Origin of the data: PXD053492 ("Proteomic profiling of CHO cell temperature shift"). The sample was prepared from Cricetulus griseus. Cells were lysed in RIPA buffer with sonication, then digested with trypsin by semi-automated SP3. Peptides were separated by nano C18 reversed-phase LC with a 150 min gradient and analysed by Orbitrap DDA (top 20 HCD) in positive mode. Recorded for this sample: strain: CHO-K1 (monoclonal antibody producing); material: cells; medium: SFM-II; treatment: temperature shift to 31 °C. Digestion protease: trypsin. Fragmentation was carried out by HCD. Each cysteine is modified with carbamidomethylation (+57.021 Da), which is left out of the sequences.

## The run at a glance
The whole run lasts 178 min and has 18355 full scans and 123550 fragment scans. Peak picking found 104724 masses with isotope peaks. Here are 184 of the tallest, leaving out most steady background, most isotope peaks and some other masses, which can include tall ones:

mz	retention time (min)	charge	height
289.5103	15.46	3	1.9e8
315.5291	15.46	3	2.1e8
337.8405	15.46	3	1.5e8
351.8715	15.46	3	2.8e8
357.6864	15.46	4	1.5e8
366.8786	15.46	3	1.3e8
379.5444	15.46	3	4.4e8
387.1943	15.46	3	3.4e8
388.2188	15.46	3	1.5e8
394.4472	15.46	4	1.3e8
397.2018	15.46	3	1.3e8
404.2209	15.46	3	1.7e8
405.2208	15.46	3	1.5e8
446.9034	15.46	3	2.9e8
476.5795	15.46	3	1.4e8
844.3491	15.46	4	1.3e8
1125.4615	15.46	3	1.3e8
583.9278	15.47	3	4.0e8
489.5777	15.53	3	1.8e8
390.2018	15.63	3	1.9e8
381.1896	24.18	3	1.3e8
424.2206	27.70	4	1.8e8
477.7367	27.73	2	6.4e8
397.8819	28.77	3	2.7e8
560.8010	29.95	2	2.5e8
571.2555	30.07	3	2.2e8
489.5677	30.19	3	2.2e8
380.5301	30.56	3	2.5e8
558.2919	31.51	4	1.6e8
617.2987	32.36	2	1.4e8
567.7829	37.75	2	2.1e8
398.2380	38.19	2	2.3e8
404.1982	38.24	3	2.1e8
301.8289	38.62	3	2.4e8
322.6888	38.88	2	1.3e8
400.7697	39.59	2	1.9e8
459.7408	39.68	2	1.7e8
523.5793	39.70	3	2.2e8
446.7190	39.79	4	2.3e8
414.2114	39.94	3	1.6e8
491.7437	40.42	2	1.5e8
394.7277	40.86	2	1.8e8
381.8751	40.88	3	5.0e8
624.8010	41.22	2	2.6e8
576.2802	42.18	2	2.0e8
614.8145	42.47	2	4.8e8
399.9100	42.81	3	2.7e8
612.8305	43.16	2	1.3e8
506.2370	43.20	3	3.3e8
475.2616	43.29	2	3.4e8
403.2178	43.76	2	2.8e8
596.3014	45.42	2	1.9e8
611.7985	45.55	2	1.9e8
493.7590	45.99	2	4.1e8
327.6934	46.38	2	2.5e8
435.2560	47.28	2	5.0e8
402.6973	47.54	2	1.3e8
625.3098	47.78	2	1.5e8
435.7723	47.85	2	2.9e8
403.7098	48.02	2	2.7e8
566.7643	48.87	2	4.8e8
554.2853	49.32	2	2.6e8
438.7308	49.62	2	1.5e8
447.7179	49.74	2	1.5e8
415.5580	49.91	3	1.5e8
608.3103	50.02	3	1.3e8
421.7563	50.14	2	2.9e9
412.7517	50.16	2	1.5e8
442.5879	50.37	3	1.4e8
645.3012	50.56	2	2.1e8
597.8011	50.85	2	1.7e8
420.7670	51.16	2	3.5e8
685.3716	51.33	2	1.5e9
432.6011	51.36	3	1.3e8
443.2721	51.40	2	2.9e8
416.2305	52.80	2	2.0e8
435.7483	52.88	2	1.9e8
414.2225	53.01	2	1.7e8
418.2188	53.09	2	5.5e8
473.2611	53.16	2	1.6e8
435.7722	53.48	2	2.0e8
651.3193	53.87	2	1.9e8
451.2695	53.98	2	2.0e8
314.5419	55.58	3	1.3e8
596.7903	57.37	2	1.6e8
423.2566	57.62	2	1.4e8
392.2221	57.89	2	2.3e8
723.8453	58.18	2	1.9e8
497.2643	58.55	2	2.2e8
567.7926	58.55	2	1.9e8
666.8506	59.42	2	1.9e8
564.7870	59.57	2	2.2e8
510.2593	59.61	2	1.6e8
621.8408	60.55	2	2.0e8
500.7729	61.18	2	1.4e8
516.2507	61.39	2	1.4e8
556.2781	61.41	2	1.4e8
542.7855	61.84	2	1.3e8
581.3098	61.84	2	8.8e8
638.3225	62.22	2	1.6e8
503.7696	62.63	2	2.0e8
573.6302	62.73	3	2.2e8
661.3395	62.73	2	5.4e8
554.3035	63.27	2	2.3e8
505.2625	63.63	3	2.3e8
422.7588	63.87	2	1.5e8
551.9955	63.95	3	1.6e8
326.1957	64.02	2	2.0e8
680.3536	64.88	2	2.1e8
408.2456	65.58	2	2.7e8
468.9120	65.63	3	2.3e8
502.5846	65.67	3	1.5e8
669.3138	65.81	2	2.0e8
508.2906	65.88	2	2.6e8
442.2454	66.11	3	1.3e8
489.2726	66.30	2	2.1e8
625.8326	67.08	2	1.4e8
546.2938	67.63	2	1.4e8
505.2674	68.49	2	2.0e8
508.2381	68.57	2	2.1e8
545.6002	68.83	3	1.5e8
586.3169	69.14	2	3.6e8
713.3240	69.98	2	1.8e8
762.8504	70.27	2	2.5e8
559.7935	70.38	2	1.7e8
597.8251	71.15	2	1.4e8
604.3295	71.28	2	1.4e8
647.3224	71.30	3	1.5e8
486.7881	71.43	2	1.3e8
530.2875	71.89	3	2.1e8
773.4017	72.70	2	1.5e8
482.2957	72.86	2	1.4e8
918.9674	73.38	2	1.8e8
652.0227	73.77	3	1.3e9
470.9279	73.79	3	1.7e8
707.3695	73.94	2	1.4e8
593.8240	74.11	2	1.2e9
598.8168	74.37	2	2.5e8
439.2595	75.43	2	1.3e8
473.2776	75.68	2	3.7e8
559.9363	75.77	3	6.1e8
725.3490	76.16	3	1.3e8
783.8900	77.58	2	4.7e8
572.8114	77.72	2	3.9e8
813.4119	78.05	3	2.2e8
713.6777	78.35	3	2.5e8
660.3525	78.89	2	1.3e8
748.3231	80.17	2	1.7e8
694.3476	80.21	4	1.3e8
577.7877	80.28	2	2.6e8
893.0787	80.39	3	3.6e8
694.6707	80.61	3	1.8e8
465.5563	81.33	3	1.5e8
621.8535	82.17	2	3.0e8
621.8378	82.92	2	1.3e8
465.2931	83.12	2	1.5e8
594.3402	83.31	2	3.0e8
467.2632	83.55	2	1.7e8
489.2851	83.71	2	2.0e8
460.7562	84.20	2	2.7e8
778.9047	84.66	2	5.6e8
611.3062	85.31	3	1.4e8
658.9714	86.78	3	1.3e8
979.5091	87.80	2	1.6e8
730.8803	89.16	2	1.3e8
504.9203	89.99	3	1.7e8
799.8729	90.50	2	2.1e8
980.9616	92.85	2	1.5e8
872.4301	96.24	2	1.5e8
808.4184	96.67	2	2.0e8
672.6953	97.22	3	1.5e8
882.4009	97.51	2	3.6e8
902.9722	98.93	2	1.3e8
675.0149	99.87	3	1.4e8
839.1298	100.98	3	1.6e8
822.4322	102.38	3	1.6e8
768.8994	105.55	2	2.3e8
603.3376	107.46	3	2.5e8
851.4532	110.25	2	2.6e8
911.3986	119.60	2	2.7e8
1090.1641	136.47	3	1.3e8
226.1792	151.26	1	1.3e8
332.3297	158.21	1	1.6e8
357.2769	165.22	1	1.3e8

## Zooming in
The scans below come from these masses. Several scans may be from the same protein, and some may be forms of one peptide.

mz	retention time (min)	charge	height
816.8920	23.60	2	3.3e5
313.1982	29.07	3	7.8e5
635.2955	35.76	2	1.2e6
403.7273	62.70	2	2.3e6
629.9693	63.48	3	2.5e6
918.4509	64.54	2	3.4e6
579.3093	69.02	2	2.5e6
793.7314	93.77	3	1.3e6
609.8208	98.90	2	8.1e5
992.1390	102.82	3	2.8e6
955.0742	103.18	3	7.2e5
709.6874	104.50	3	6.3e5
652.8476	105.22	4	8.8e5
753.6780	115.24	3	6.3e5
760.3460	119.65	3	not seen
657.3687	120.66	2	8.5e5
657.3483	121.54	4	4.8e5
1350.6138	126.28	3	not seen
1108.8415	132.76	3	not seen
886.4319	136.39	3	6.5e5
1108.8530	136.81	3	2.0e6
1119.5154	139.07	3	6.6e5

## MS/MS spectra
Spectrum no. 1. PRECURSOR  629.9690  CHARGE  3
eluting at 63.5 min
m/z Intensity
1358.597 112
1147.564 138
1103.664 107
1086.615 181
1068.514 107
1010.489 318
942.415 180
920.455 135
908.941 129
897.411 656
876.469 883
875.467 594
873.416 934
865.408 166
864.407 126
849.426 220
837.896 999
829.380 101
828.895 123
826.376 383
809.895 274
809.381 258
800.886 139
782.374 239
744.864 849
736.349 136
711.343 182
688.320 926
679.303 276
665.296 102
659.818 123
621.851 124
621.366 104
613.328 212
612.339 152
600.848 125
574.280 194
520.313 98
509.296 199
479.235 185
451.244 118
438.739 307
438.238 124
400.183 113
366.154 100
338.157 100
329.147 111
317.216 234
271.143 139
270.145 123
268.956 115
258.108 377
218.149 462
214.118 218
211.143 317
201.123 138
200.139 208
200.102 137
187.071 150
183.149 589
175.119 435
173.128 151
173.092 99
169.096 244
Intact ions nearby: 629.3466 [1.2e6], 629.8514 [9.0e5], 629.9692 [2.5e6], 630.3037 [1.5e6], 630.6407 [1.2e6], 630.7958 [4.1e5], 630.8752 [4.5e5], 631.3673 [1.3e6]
ID: AAAGELGGNHLAFSCDVAK (confidence 99%)
Peak annotations: y16++ = 837.896 | y17++ = 873.416 | y13++ = 688.320 | y14++ = 744.864 | y8 = 897.411 | y2 = 218.149 | y7 = 826.376 | int AGE = 258.108 | y9 = 1010.489 | y6 = 679.303 | y15++ = 809.381 | y3 = 317.216 | b3 = 214.118 | y2-H2O = 200.139 | y10++ = 574.280 | int GE = 187.071 | y15-NH3++ = 800.886 | b4 = 271.143 | y10 = 1147.564 | y2-NH3 = 201.123 | int AAG = 200.102 | y14-NH3++ = 736.349 | y18++ = 908.941 | y17-H2O++ = 864.407 | y16-H2O++ = 828.895 | y12++ = 659.818 | b5 = 400.183 | y13-NH3 = 1358.597 | int AAGE = 329.147 | y16-NH3++ = 829.380 | int GGNH = 366.154

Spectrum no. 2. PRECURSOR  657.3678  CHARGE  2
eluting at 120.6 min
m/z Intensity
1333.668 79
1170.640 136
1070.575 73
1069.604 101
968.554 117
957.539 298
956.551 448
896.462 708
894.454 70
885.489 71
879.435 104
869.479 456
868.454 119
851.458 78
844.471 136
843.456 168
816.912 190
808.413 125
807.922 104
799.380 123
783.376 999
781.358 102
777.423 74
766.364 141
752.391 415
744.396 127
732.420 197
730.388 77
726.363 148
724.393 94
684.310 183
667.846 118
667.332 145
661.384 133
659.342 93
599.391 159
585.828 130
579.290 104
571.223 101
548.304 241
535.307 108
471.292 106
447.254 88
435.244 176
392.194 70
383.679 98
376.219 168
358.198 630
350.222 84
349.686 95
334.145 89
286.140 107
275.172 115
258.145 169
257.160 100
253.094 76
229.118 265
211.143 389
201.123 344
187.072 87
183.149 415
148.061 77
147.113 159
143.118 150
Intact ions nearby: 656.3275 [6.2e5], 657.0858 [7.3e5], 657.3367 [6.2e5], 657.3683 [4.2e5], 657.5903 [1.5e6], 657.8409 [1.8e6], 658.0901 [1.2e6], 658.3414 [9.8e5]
ID: MITVHAITATQK (confidence 99%)
Peak annotations: y7-NH3++ = 358.198 | y8 = 869.479 | y5 = 548.304 | y7 = 732.420 | y8++ = 435.244 | y2-NH3 = 258.145 | y3 = 376.219 | y1 = 147.113 | y6 = 661.384 | y9 = 968.554 | y2 = 275.172 | y10++ = 535.307 | y10 = 1069.604 | y2-H2O = 257.160 | y4 = 447.254 | y8-H2O = 851.458

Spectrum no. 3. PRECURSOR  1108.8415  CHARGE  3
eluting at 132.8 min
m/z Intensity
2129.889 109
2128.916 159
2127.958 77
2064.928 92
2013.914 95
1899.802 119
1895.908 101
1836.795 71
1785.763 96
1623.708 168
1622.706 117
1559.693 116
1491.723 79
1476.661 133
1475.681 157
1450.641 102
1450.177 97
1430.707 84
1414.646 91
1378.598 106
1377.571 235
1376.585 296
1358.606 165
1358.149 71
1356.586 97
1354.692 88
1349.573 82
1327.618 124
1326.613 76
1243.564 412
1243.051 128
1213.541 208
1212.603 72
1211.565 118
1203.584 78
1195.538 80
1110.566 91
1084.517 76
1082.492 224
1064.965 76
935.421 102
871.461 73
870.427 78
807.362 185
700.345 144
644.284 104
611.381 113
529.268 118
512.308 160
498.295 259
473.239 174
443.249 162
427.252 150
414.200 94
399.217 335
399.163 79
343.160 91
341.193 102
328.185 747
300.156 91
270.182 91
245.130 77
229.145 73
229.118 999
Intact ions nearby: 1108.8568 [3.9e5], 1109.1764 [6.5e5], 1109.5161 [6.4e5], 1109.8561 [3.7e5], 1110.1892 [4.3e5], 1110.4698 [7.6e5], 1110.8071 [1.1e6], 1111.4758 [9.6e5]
ID: VDIVAIN[Deamidated]DPFIDLNCM[Oxidation]VYMFQYDSTHGK via the M+2 peak (confidence 50%); else VDIVAINDPFIDLN[Deamidated]CM[Oxidation]VYMFQYDSTHGK via the M+2 peak (confidence 30%); else VDIVAINDPFIDLNCM[Oxidation]VYMFQYDSTHGK via the M+3 peak (confidence 5%)
The extra dalton could be deamidation or an isotope peak.
Peak annotations, taking the likeliest candidate: b3 = 328.185 | y11 = 1376.585 | b5 = 498.295 | y9 = 1082.492 | y10 = 1213.541 | y7 = 807.362 | int DPFI = 473.239 | y13 M+1 = 1623.708 | y11-H2O = 1358.606 | y12 = 1475.681 | b4 = 427.252 | y5 = 529.268 | y13 = 1622.706 | b6 = 611.381 | y3 = 341.193 | y8 = 935.421 | y22++ = 1356.586 | int DLN = 343.160 | int AIN[Deamidated] = 300.156 | y10-H2O = 1195.538

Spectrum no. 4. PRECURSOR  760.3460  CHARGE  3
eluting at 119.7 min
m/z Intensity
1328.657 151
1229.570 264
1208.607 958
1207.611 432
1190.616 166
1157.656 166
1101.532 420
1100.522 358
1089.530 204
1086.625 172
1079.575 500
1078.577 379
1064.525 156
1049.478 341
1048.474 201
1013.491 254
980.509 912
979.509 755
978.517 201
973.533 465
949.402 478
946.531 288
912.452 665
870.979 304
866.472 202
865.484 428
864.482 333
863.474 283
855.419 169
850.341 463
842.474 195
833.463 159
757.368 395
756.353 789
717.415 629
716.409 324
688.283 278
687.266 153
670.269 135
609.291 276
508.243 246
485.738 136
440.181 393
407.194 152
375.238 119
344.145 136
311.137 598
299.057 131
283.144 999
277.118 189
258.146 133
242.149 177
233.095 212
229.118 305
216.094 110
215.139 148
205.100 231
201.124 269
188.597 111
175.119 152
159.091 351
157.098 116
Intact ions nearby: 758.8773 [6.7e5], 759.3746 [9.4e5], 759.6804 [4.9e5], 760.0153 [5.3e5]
ID: QSDAGTEYVVESTGVFTTMEK (confidence 99%)
Peak annotations: y6 = 756.353 | y8 = 912.452 | y10 M+1 = 1101.532 | y10 = 1100.522 | y5 = 609.291 | y11 = 1229.570 | y9 = 1013.491 | y4 = 508.243 | y7 = 855.419 | y3 = 407.194 | y12 = 1328.657 | y2-H2O = 258.146 | b2 = 216.094

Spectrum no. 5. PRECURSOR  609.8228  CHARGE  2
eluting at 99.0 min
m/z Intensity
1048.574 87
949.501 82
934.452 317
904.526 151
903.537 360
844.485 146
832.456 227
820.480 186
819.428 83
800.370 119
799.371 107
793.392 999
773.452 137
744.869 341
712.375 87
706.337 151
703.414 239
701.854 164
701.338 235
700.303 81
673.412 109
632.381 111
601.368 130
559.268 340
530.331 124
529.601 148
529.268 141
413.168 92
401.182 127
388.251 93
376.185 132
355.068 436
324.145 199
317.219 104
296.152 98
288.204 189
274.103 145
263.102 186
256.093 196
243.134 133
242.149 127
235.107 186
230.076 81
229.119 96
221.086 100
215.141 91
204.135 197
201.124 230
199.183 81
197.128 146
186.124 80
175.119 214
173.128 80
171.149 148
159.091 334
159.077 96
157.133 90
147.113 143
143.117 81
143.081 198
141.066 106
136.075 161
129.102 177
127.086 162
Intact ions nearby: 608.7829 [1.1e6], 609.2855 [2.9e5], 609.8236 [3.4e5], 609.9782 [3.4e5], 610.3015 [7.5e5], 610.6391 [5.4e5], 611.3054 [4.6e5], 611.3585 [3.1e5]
ID: GTDLEALMAIGK (confidence 99%)
Peak annotations: y7 = 703.414 | y8 = 832.456 | y2 = 204.135 | b3-H2O = 256.093 | y1-H2O = 129.102 | b3 = 274.103 | y1 = 147.113 | y6 = 632.381 | b2-H2O = 141.066 | y3 = 317.219 | b2 = 159.077 | y4 = 388.251 | y2-H2O = 186.124

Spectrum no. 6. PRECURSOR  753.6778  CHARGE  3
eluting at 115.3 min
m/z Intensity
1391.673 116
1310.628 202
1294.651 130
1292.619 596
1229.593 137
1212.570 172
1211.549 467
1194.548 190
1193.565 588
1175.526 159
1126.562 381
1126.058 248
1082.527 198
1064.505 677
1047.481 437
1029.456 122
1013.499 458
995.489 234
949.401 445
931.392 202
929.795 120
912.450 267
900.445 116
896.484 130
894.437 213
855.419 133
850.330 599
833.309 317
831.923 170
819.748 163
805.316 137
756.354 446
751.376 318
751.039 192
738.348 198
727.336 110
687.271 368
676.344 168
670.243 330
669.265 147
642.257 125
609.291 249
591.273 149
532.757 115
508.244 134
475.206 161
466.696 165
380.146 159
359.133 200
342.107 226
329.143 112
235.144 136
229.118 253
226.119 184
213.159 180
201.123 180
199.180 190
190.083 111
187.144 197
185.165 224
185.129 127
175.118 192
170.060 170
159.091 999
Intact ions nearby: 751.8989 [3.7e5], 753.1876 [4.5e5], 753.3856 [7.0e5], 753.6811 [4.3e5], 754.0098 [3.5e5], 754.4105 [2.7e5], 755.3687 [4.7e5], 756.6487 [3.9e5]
ID: WGDAGAEYVVESTGVLTTM[Oxidation]EK (confidence 90%)
Peak annotations: imm. W = 159.091 | y10-H2O = 1064.505 | b8 = 850.330 | y12-H2O = 1292.619 | y11-H2O = 1193.565 | y11 = 1211.549 | b9 = 949.401 | b7 = 687.271 | y9 = 995.489 | y8 = 894.437 | b9-H2O = 931.392 | y12 = 1310.628 | b3 = 359.133 | y10 = 1082.527 | y11-NH3 = 1194.548 | b7-H2O = 669.265 | y13-H2O = 1391.673 | y10-H2O++ = 532.757 | int AGAE = 329.143

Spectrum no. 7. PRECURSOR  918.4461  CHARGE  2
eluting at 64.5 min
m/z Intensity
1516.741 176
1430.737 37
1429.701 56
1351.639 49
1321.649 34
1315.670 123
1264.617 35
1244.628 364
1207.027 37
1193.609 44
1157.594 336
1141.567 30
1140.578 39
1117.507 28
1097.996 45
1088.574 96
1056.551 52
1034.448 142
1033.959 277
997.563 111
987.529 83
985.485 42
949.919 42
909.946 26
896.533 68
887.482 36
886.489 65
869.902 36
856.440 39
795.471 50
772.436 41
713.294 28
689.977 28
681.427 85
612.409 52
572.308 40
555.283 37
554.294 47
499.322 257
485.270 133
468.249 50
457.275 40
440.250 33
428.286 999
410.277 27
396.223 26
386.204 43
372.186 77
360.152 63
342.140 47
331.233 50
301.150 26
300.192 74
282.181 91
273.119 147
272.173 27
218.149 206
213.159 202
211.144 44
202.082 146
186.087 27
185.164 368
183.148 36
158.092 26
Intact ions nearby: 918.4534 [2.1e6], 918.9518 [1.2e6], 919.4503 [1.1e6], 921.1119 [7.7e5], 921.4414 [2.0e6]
ID: IVSNASCDTNCLAPLAK via the M+2 peak (confidence 99%)
Peak annotations: y4 = 428.286 | a2 = 185.164 | y5 = 499.322 | y2 = 218.149 | b2 = 213.159 | int SNA = 273.119 | int SN = 202.082 | b5 = 485.270 | b3-H2O = 282.181 | y9 = 987.529 | int VSNA = 372.186 | b3 = 300.192 | int SNAS = 360.152 | y6 = 612.409 | b5-NH3 = 468.249 | y3 = 331.233 | b6-H2O = 554.294 | int PL = 211.144 | y7 = 772.436 | a5 = 457.275 | b6 = 572.308 | int PL-CO = 183.148 | int NA = 186.087 | y4-H2O = 410.277 | int VSN = 301.150 | int NA-CO = 158.092 | b4-H2O = 396.223

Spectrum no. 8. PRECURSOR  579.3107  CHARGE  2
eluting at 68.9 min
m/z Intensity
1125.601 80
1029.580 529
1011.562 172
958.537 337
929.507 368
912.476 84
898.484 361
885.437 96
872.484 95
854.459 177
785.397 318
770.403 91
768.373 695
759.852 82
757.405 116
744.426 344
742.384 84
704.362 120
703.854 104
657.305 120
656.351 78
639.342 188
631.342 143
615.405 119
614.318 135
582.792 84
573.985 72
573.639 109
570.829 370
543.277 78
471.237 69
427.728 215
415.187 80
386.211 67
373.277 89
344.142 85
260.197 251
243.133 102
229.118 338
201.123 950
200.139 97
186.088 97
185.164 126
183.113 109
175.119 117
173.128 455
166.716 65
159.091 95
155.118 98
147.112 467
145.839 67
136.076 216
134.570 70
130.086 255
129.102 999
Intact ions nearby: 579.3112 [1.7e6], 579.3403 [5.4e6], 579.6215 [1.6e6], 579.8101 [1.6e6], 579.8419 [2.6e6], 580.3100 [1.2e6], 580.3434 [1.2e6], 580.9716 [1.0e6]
ID: DLGQLQENLK (confidence 99%)
Peak annotations: y1-H2O = 129.102 | a2 = 201.123 | y1 = 147.112 | y8 = 929.507 | y6 = 744.426 | b2 = 229.118 | y1-NH3 = 130.086 | y2 = 260.197 | y5 = 631.342 | y5-NH3 = 614.318 | y7 = 872.484 | y8-NH3 = 912.476
Likely co-fragmented peptide: KADEVLEILK [z=2] - b2 = 200.139 | b5 = 543.277 | y5 = 615.405 | b8 = 898.484 | y9 = 1029.580

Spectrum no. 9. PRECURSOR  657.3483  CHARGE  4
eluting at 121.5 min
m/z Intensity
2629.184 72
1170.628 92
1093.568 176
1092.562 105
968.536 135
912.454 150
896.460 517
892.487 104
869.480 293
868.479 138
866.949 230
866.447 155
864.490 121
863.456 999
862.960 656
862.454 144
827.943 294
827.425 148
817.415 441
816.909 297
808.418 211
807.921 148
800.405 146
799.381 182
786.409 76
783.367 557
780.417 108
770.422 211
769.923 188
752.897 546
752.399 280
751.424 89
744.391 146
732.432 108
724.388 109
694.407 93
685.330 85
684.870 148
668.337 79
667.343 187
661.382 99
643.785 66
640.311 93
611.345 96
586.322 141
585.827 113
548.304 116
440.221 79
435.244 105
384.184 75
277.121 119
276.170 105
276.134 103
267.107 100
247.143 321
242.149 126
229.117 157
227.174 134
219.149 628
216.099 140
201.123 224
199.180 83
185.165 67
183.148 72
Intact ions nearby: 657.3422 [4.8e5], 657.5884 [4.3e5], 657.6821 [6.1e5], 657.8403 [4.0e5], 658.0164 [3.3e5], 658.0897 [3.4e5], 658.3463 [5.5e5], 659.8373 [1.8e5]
ID: IIHDNFGIVEGLM[Oxidation]TTVHAITATQK via the M+1 peak (confidence 85%)
Peak annotations: y8 = 869.480 | y22+++ = 800.405 | y14++ = 744.391 | y9 = 968.536 | b2 = 227.174 | y5 = 548.304 | y11++ = 585.827 | y7 = 732.432 | y8++ = 435.244 | y6 = 661.382 | y11 = 1170.628 | a2 = 199.180

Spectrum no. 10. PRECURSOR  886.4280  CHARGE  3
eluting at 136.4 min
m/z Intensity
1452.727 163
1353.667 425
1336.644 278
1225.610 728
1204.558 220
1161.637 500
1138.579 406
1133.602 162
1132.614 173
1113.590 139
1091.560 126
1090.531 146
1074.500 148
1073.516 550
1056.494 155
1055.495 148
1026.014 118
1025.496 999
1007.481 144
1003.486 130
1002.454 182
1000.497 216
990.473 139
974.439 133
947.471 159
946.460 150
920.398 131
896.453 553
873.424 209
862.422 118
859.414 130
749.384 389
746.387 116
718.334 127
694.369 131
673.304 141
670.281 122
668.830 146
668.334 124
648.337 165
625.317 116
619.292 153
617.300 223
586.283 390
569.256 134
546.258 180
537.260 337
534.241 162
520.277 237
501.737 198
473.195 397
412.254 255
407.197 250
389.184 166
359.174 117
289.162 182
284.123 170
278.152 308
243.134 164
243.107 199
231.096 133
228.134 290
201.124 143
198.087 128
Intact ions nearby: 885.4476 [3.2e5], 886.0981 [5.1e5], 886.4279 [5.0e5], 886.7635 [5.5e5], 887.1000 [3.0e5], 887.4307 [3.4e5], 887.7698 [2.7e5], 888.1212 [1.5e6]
ID: none found
Seems to contain ions of: TENQISSLEAMVQSIEFTQIEMK [z=3] - b2 = 231.096 | y2 = 278.152 | y3 = 407.197 | y4 = 520.277 | b5 = 586.283 | y5 = 648.337 | y6 = 749.384 | y7 = 896.453 | y8 = 1025.496 | b10 = 1073.516 | y9 = 1138.579 | b11 = 1204.558 | y10 = 1225.610 | y11 = 1353.667

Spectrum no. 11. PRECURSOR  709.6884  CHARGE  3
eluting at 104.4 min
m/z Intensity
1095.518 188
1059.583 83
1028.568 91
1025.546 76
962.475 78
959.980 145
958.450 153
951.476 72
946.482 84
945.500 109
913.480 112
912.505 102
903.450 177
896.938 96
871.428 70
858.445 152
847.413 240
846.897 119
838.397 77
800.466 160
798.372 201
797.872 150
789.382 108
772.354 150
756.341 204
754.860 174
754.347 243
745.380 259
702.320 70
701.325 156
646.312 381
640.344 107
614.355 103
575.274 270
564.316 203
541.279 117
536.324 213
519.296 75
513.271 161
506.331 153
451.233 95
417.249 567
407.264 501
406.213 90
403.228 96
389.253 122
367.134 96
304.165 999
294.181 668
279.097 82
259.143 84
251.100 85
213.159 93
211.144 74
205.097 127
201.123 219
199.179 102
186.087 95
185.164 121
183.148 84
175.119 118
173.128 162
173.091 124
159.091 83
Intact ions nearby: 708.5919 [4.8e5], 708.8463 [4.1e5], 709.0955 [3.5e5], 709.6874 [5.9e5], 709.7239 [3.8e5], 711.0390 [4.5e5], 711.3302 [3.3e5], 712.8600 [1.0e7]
ID: NAAEEQLPSELSLVAGDVER (confidence 90%)
Peak annotations: y2 = 304.165 | y6 = 646.312 | y5 = 575.274 | y7 = 745.380 | b7 = 756.341 | y1 = 175.119 | y9 = 945.500 | y3 = 403.228 | b2 = 186.087 | y18-H2O++ = 962.475

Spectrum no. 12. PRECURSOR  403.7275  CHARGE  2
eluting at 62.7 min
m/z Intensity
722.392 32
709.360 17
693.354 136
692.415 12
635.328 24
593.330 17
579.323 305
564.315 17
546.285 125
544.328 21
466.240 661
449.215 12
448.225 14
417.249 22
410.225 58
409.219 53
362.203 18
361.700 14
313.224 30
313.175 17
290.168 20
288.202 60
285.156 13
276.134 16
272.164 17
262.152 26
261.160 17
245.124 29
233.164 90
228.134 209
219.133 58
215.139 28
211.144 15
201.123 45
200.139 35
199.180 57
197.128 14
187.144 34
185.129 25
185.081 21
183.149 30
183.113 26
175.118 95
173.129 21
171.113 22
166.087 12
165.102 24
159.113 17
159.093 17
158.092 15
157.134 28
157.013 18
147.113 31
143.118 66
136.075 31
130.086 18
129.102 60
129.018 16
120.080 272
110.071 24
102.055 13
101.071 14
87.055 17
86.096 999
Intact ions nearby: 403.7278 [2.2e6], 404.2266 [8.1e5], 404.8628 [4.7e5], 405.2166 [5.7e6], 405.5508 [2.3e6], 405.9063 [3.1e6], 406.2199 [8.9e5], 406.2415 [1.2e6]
ID: GGLIGFSR (confidence 99%)
Peak annotations: imm. L/I = 86.096 | y4 = 466.240 | y5 = 579.323 | imm. F = 120.080 | b3 = 228.134 | y1 = 175.118 | int GL-CO = 143.118 | y3 = 409.219 | a3 = 200.139 | y2-NH3 = 245.124 | y2 = 262.152 | int GL = 171.113 | y5++ = 290.168 | a2 = 87.055 | y1-NH3 = 158.092 | y4-H2O = 448.225 | y4-NH3 = 449.215

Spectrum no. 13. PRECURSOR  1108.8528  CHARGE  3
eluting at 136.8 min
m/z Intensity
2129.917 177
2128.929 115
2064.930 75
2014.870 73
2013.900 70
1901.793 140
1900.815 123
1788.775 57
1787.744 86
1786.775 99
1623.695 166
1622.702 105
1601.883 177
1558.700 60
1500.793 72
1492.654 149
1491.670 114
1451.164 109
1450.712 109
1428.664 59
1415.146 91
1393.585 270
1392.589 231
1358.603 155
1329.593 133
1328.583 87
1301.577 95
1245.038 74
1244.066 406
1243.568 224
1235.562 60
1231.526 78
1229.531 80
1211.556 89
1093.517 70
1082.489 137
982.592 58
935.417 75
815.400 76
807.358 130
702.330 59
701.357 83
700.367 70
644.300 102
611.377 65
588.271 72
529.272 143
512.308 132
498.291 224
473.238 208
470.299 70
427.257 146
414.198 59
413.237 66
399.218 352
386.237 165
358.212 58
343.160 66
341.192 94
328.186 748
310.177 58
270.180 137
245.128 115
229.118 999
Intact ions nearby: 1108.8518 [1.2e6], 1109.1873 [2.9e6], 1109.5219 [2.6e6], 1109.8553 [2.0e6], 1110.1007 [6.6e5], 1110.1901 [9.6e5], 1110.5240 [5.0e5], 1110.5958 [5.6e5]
ID: VEVVAINDPFIDLNYMVYM[Oxidation]FQYDSTHGK (confidence 85%)
Peak annotations: b2 = 229.118 | b3 = 328.186 | y11 M+1 = 1393.585 | y11 = 1392.589 | b5 = 498.291 | int DPFI = 473.238 | y13 M+1 = 1623.695 | b4 = 427.257 | y5 = 529.272 | y9 = 1082.489 | int VVA = 270.180 | y11-CH4SO M+1 = 1329.593 | y7 = 807.358 | y12 = 1491.670 | y13 = 1622.702 | y6 = 644.300 | y3 = 341.192 | y11-CH4SO = 1328.583 | y10 = 1229.531 | y8 = 935.417 | a5 = 470.299 | int PFIDLN = 700.367 | int IND = 343.160 | b6 = 611.377 | y13-CH4SO = 1558.700 | int AIND = 414.198 | int PFI = 358.212 | b3-H2O = 310.177

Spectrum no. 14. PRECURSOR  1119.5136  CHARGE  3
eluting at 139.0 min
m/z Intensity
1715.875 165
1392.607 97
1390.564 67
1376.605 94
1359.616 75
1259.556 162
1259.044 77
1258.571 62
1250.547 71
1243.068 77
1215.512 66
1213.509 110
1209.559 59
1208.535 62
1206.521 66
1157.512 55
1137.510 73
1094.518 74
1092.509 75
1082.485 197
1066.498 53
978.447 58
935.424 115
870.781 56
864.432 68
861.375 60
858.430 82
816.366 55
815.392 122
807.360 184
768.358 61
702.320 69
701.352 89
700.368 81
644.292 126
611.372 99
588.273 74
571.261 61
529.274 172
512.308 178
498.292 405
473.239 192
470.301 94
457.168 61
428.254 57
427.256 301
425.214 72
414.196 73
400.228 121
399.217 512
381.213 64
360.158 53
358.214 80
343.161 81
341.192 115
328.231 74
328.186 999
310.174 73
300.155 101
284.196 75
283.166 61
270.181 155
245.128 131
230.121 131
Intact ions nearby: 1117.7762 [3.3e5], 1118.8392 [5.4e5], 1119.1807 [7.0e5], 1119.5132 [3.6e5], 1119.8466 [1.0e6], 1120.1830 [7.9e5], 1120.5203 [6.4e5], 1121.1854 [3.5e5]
ID: VDIVAINDPFIDLNYMFYMFQYDSTHGK (confidence 90%)
Peak annotations: b3 = 328.186 | b5 = 498.292 | b4 = 427.256 | y9 = 1082.485 | int DPFI = 473.239 | y7 = 807.360 | y5 = 529.274 | y20++ M+1 = 1259.556 | int PF = 245.128 | y6 = 644.292 | y8 = 935.424 | y3 = 341.192 | y10 = 1213.509 | b6 = 611.372 | y11 = 1376.605 | int IND = 343.161 | int PFIDLN = 700.368 | int PFI = 358.214 | y20++ = 1259.044 | int IVA = 284.196 | int AIND = 414.196 | b3-H2O = 310.174 | y4-NH3 = 425.214 | y20-NH3++ = 1250.547

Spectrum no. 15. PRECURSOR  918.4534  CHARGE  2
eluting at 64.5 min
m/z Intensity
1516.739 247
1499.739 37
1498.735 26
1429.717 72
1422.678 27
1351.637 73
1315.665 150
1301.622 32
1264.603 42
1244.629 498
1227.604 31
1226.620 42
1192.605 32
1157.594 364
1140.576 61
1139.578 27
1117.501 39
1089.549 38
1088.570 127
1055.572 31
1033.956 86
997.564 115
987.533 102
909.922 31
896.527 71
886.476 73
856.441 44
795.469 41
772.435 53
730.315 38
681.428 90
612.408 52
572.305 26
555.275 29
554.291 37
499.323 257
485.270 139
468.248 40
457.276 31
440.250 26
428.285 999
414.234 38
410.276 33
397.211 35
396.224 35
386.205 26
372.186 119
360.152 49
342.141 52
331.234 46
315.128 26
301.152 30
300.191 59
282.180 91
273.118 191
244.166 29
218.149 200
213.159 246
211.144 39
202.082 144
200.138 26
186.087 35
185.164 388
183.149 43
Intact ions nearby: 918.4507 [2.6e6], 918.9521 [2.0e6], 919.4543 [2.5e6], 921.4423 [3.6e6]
ID: IVSNASCDTNCLAPLAK via the M+2 peak (confidence 90%)
Peak annotations: y4 = 428.285 | a2 = 185.164 | y5 = 499.323 | b2 = 213.159 | y2 = 218.149 | int SNA = 273.118 | int SN = 202.082 | b5 = 485.270 | int VSNA = 372.186 | y9 = 987.533 | b3-H2O = 282.180 | y8 = 886.476 | b3 = 300.191 | y7 = 772.435 | y6 = 612.408 | int SNAS = 360.152 | y3 = 331.234 | int PL-CO = 183.149 | b5-NH3 = 468.248 | int PL = 211.144 | b4 = 414.234 | b6-H2O = 554.291 | int NA = 186.087 | b4-NH3 = 397.211 | b4-H2O = 396.224 | y4-H2O = 410.276 | a5 = 457.276 | int VSN = 301.152 | b6-NH3 = 555.275 | y2-H2O = 200.138 | b6 = 572.305

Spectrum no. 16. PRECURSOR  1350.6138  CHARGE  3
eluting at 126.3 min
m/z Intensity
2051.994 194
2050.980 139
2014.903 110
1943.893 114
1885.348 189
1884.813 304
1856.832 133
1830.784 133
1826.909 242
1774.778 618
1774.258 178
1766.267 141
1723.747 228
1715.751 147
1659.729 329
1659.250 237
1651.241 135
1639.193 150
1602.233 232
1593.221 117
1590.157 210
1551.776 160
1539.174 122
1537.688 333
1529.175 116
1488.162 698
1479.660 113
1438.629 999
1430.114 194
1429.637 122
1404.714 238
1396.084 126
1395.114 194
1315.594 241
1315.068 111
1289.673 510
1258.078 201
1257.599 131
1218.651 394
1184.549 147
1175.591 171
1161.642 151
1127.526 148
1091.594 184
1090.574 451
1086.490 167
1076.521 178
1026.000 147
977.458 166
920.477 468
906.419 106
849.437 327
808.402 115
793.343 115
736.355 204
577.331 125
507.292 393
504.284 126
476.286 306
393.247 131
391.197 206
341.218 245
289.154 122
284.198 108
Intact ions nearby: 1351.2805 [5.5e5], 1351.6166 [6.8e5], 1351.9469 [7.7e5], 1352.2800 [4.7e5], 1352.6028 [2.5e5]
ID: GILGYTEDQVVSCNFNSDSHSSTFDAGAGIALNDNFVK (confidence 99%)
Peak annotations: y13 = 1289.673 | y8 = 920.477 | y10 = 1090.574 | y12 = 1218.651 | y4 = 507.292 | y7 = 849.437 | a5 = 476.286 | b17 = 1884.813 | b4 = 341.218 | y18 = 1826.909 | y14 = 1404.714 | y6 = 736.355 | y20 M+1 = 2051.994 | b10 = 1076.521 | b11 = 1175.591 | b9 = 977.458 | y15 = 1551.776 | y11 = 1161.642 | y20++ = 1026.000 | y20 = 2050.980 | y3 = 393.247 | y24++ = 1257.599 | b5 = 504.284 | y27-NH3++ = 1429.637 | b37-NH3++ = 1943.893 | b24-NH3++ = 1315.068 | b3 = 284.198

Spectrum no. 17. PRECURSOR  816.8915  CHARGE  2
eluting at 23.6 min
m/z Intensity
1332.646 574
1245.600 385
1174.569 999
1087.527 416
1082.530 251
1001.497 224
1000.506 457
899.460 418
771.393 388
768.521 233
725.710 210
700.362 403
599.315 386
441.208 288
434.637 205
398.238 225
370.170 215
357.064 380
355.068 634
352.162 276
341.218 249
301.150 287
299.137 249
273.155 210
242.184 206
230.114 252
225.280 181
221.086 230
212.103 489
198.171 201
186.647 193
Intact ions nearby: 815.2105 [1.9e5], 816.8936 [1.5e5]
ID: ATGASASSTQATSNGPPK (confidence 99%)
Peak annotations: y12 = 1174.569 | y14 = 1332.646 | b3-H2O = 212.103 | y10 = 1000.506 | y9 = 899.460 | y11 = 1087.527 | y7 = 700.362 | y8 = 771.393 | y6 = 599.315 | y13 = 1245.600 | b6-H2O = 441.208 | b4 = 301.150 | b3 = 230.114 | y3 = 341.218 | y4 = 398.238 | b5-H2O = 370.170 | a4 = 273.155

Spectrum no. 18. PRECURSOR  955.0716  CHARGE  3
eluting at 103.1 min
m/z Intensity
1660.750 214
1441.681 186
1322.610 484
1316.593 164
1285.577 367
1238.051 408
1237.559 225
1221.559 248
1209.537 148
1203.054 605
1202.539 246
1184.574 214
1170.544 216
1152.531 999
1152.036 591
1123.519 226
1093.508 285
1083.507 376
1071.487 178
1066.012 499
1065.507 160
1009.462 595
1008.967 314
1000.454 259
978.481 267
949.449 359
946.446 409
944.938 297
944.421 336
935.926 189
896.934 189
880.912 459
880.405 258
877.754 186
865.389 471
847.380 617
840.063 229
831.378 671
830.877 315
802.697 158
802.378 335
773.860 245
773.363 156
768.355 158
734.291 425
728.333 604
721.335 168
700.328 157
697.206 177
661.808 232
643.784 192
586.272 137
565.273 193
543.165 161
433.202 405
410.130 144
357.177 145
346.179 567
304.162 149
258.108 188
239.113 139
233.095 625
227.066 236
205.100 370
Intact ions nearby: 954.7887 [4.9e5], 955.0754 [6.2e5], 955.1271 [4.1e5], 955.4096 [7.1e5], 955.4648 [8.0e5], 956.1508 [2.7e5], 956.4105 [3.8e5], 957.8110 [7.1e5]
ID: EDGSGDGDLEQ[Deamidated]VDFIDSHVLGEDEER (confidence 95%)
Peak annotations: y10-H2O = 1152.531 | y7 = 847.380 | y17++ = 1009.462 | y20++ = 1152.036 | y18++ = 1066.012 | y15++ M+1 = 880.912 | y6 = 734.291 | y8 = 946.446 | y22++ = 1238.051 | y3 = 433.202 | y9 = 1083.507 | y11 = 1285.577 | y14++ = 830.877 | y16++ = 944.938 | y17-H2O++ = 1000.454 | y15++ = 880.405 | y13++ M+1 = 773.860 | b2-H2O = 227.066 | y19++ = 1123.519 | y10 = 1170.544 | y14 = 1660.750 | y16-H2O++ = 935.926 | b6-H2O = 543.165 | y9-H2O = 1065.507 | y13++ = 773.363 | y2 = 304.162 | y21++ = 1209.537

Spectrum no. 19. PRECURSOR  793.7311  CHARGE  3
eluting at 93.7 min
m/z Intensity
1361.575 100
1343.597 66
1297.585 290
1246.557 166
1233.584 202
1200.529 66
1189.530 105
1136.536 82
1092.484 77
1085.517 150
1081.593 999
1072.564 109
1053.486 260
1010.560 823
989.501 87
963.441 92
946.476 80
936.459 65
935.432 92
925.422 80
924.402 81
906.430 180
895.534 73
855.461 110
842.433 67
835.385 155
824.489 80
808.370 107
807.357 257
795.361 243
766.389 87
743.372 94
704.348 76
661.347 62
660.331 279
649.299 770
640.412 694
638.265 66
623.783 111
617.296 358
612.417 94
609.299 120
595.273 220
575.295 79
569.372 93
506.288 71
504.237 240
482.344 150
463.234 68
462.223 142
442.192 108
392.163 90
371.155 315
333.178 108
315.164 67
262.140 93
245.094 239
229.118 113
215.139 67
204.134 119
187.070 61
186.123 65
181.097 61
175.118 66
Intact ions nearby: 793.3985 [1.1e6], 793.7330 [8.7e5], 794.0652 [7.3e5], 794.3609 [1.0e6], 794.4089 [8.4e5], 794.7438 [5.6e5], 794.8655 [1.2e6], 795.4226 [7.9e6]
ID: RVIISAPSADAPMFVMGMNQDK via the M+1 peak (confidence 90%)
Peak annotations: b11 = 1081.593 | b10 = 1010.560 | y11++ = 649.299 | b6 = 640.412 | int PSAD = 371.155 | y11 = 1297.585 | y20-NH3++ = 1053.486 | y4 = 504.237 | b4 = 482.344 | int PSADA = 442.192 | a6 = 612.417 | y2 = 262.140 | b5 = 569.372 | b8 = 824.489 | b9 = 895.534 | y10 = 1200.529 | int AD = 187.070

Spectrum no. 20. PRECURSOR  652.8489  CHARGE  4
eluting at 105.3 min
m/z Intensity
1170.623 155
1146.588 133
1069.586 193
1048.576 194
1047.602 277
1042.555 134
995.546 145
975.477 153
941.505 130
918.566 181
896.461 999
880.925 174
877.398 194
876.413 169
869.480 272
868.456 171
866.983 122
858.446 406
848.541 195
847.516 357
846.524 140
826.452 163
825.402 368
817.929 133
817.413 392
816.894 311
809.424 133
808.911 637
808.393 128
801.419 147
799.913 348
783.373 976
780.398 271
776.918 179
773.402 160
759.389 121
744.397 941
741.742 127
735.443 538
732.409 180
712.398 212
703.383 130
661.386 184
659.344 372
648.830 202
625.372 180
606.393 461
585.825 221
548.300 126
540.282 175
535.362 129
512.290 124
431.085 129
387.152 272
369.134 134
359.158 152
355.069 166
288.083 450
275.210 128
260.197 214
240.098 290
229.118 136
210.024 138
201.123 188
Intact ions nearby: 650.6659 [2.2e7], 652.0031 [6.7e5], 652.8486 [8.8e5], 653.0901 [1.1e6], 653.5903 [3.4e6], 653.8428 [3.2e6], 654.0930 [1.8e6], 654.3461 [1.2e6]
ID: IIHNNFGIVEGLMTTVHAITATQK (confidence 60%)
Peak annotations: y8 = 869.480 | y11++ = 585.825 | y10 = 1069.586 | y6 = 661.386 | y5 = 548.300

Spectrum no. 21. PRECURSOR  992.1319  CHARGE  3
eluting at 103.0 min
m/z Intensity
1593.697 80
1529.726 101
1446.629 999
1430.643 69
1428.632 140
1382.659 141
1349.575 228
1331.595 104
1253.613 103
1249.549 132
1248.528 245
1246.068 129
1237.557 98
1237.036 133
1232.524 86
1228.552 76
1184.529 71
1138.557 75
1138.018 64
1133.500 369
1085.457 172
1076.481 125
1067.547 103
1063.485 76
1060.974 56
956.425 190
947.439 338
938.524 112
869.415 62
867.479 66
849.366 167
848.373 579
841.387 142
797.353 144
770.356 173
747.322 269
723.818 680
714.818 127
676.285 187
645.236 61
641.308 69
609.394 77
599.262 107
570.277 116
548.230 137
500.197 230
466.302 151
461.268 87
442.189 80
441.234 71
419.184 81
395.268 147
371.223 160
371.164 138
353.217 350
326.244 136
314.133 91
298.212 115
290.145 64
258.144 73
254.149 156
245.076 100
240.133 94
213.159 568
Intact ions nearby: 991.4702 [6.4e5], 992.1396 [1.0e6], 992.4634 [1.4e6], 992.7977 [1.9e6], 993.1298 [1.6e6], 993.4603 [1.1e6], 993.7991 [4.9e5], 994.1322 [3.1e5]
ID: VIISAPSADAPMFVM[Oxidation]GM[Oxidation]NQDKYDNSLK (confidence 30%); else VIISAPSADAPM[Oxidation]FVMGM[Oxidation]NQDKYDNSLK (confidence 30%)
Localization is not certain.
Peak annotations, taking the likeliest candidate: b2 = 213.159 | b25-NH3++ = 1349.575 | b5-H2O = 466.302 | b4-H2O = 395.268 | y12 = 1428.632 | b3 = 326.244 | y22-H2O++ = 1237.036 | y22++ = 1246.068 | y12++ = 714.818 | y22-NH3++ = 1237.557 | y4 = 461.268 | y18++ = 1060.974

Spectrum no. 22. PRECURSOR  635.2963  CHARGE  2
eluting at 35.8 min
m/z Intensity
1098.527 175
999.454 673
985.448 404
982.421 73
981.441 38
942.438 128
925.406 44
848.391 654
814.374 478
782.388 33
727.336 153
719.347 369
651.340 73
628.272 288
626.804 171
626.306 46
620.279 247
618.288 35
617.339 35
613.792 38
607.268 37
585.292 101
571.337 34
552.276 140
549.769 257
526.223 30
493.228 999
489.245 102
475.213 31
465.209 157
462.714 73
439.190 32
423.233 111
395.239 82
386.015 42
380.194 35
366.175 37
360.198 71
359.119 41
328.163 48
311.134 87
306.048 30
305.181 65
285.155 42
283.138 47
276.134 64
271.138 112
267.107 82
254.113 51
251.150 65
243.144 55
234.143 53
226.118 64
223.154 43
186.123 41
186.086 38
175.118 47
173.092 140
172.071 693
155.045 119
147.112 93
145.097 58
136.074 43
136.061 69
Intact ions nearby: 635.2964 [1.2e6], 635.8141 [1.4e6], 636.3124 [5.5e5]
ID: GNVGQSVYCASK (confidence 99%)
Peak annotations: b2 = 172.071 | y9 = 999.454 | y7 = 814.374 | y5 = 628.272 | y10++ = 549.769 | y10 = 1098.527 | y4 = 465.209 | y6 = 727.336 | y8 = 942.438 | b2-NH3 = 155.045 | b3 = 271.138 | y1 = 147.112 | b4-NH3 = 311.134 | y9-NH3 = 982.421 | y8-H2O++ = 462.714 | y3 = 305.181 | a3 = 243.144 | y2 = 234.143 | b3-NH3 = 254.113 | b4 = 328.163 | y8-NH3 = 925.406 | imm. Y = 136.074 | int VGQ = 285.155 | int GQ = 186.086 | y9-H2O = 981.441 | b5-NH3 = 439.190 | b6-NH3 = 526.223
Likely co-fragmented peptide: TAIHEVMEQGR [z=2] - b2 = 173.092 | y1 = 175.118 | y3 = 360.198 | b4 = 423.233 | b5 = 552.276 | y5 = 620.279 | b6 = 651.340 | y6 = 719.347 | b7 = 782.388 | y7 = 848.391 | y8 = 985.448

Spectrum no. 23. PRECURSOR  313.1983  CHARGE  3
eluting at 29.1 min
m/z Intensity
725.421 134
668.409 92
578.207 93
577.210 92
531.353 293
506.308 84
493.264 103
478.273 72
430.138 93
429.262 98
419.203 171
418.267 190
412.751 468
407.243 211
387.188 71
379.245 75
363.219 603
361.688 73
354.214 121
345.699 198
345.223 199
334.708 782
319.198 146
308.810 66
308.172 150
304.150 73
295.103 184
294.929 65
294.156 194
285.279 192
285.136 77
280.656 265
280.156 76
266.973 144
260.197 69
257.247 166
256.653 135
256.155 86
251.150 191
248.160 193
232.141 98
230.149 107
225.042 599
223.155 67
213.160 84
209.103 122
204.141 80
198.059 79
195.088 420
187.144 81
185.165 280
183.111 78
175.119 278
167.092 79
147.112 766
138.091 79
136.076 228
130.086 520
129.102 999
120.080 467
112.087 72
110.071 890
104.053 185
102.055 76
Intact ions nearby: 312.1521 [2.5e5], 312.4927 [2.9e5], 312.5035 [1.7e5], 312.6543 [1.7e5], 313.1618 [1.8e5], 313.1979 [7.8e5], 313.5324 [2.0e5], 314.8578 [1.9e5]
ID: IVGHLVATK (confidence 99%)
Peak annotations: y1-H2O = 129.102 | imm. H = 110.071 | y6++ = 334.708 | y1 = 147.112 | y7++ = 363.219 | y1-NH3 = 130.086 | y8++ = 412.751 | int GH = 195.088 | y5 = 531.353 | a2 = 185.165 | b4 = 407.243 | int VGH = 294.156 | y2 = 248.160 | int HL = 251.150 | y4 = 418.267 | int GHL = 308.172 | y3 = 319.198 | y7-H2O++ = 354.214 | y2-H2O = 230.149 | y6 = 668.409 | b2 = 213.160 | int GH-CO = 167.092 | a4 = 379.245 | int HL-CO = 223.155

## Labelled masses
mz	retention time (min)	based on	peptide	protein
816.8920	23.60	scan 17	ATGASASSTQATSNGPPK	Lrch4
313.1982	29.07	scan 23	IVGHLVATK	Nbas
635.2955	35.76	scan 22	GNVGQSVYCASK	Cbr4
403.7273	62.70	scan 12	GGLIGFSR	Cbr4
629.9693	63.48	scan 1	AAAGELGGNHLAFSCDVAK	Cbr4
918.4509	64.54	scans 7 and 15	IVSNASCDTNCLAPLAK via the M+2 peak	a variant or close relative of GAPDH
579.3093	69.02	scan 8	DLGQLQENLK	Ccar1
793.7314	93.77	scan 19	RVIISAPSADAPMFVMGMNQDK via the M+1 peak	a variant or close relative of GAPDH
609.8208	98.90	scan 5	GTDLEALMAIGK	Nbas
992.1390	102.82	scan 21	VIISAPSADAPMFVM[Oxidation]GM[Oxidation]NQDKYDNSLK (only a guess)	a variant or close relative of GAPDH, if the peptide is right
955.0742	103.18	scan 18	EDGSGDGDLEQ[Deamidated]VDFIDSHVLGEDEER	Lrch4
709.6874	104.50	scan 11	NAAEEQLPSELSLVAGDVER	Lrch4
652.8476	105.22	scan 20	IIHNNFGIVEGLMTTVHAITATQK (uncertain)	a variant or close relative of GAPDH, if the peptide is right
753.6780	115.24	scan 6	WGDAGAEYVVESTGVLTTM[Oxidation]EK	a variant or close relative of GAPDH
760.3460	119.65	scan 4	QSDAGTEYVVESTGVFTTMEK	a variant or close relative of GAPDH
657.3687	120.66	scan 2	MITVHAITATQK	a variant or close relative of GAPDH
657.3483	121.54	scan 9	IIHDNFGIVEGLM[Oxidation]TTVHAITATQK via the M+1 peak	a variant or close relative of GAPDH
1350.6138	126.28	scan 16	GILGYTEDQVVSCNFNSDSHSSTFDAGAGIALNDNFVK	a variant or close relative of GAPDH
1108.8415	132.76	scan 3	VDIVAIN[Deamidated]DPFIDLNCM[Oxidation]VYMFQYDSTHGK via the M+2 peak (uncertain)	a variant or close relative of GAPDH
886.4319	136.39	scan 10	no label	-
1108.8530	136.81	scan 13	VEVVAINDPFIDLNYMVYM[Oxidation]FQYDSTHGK	GAPDH
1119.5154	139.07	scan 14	VDIVAINDPFIDLNYMFYMFQYDSTHGK	a variant or close relative of GAPDH

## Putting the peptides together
- Scans 1, 12 and 22: 3 peptides of 3-oxoacyl-[acyl-carrier-protein] reductase (Cbr4, G3H3B9). These scans cover residues 41-59 and 140-159 of its 236 residues.
- Scans 2, 3, 4, 6, 7, 9, 13, 14, 15, 16 and 19: 10 peptides of Glyceraldehyde-3-phosphate dehydrogenase (GAPDH, P17244) or of its close relatives. Scans 20 and 21 may belong here too.
- Scans 5 and 23: 2 peptides of Neuroblastoma-amplified sequence isoform X1 (Nbas, A0A9J7G9A5). These scans cover residues 608-619 and 2301-2309 of its 2360 residues.
- Scans 11, 17 and 18: 3 peptides of Leucine-rich repeat and calponin homology domain-containing protein 4 (Lrch4, A0A3L7HPC6). These scans cover residues 343-388 and 441-458 of its 682 residues.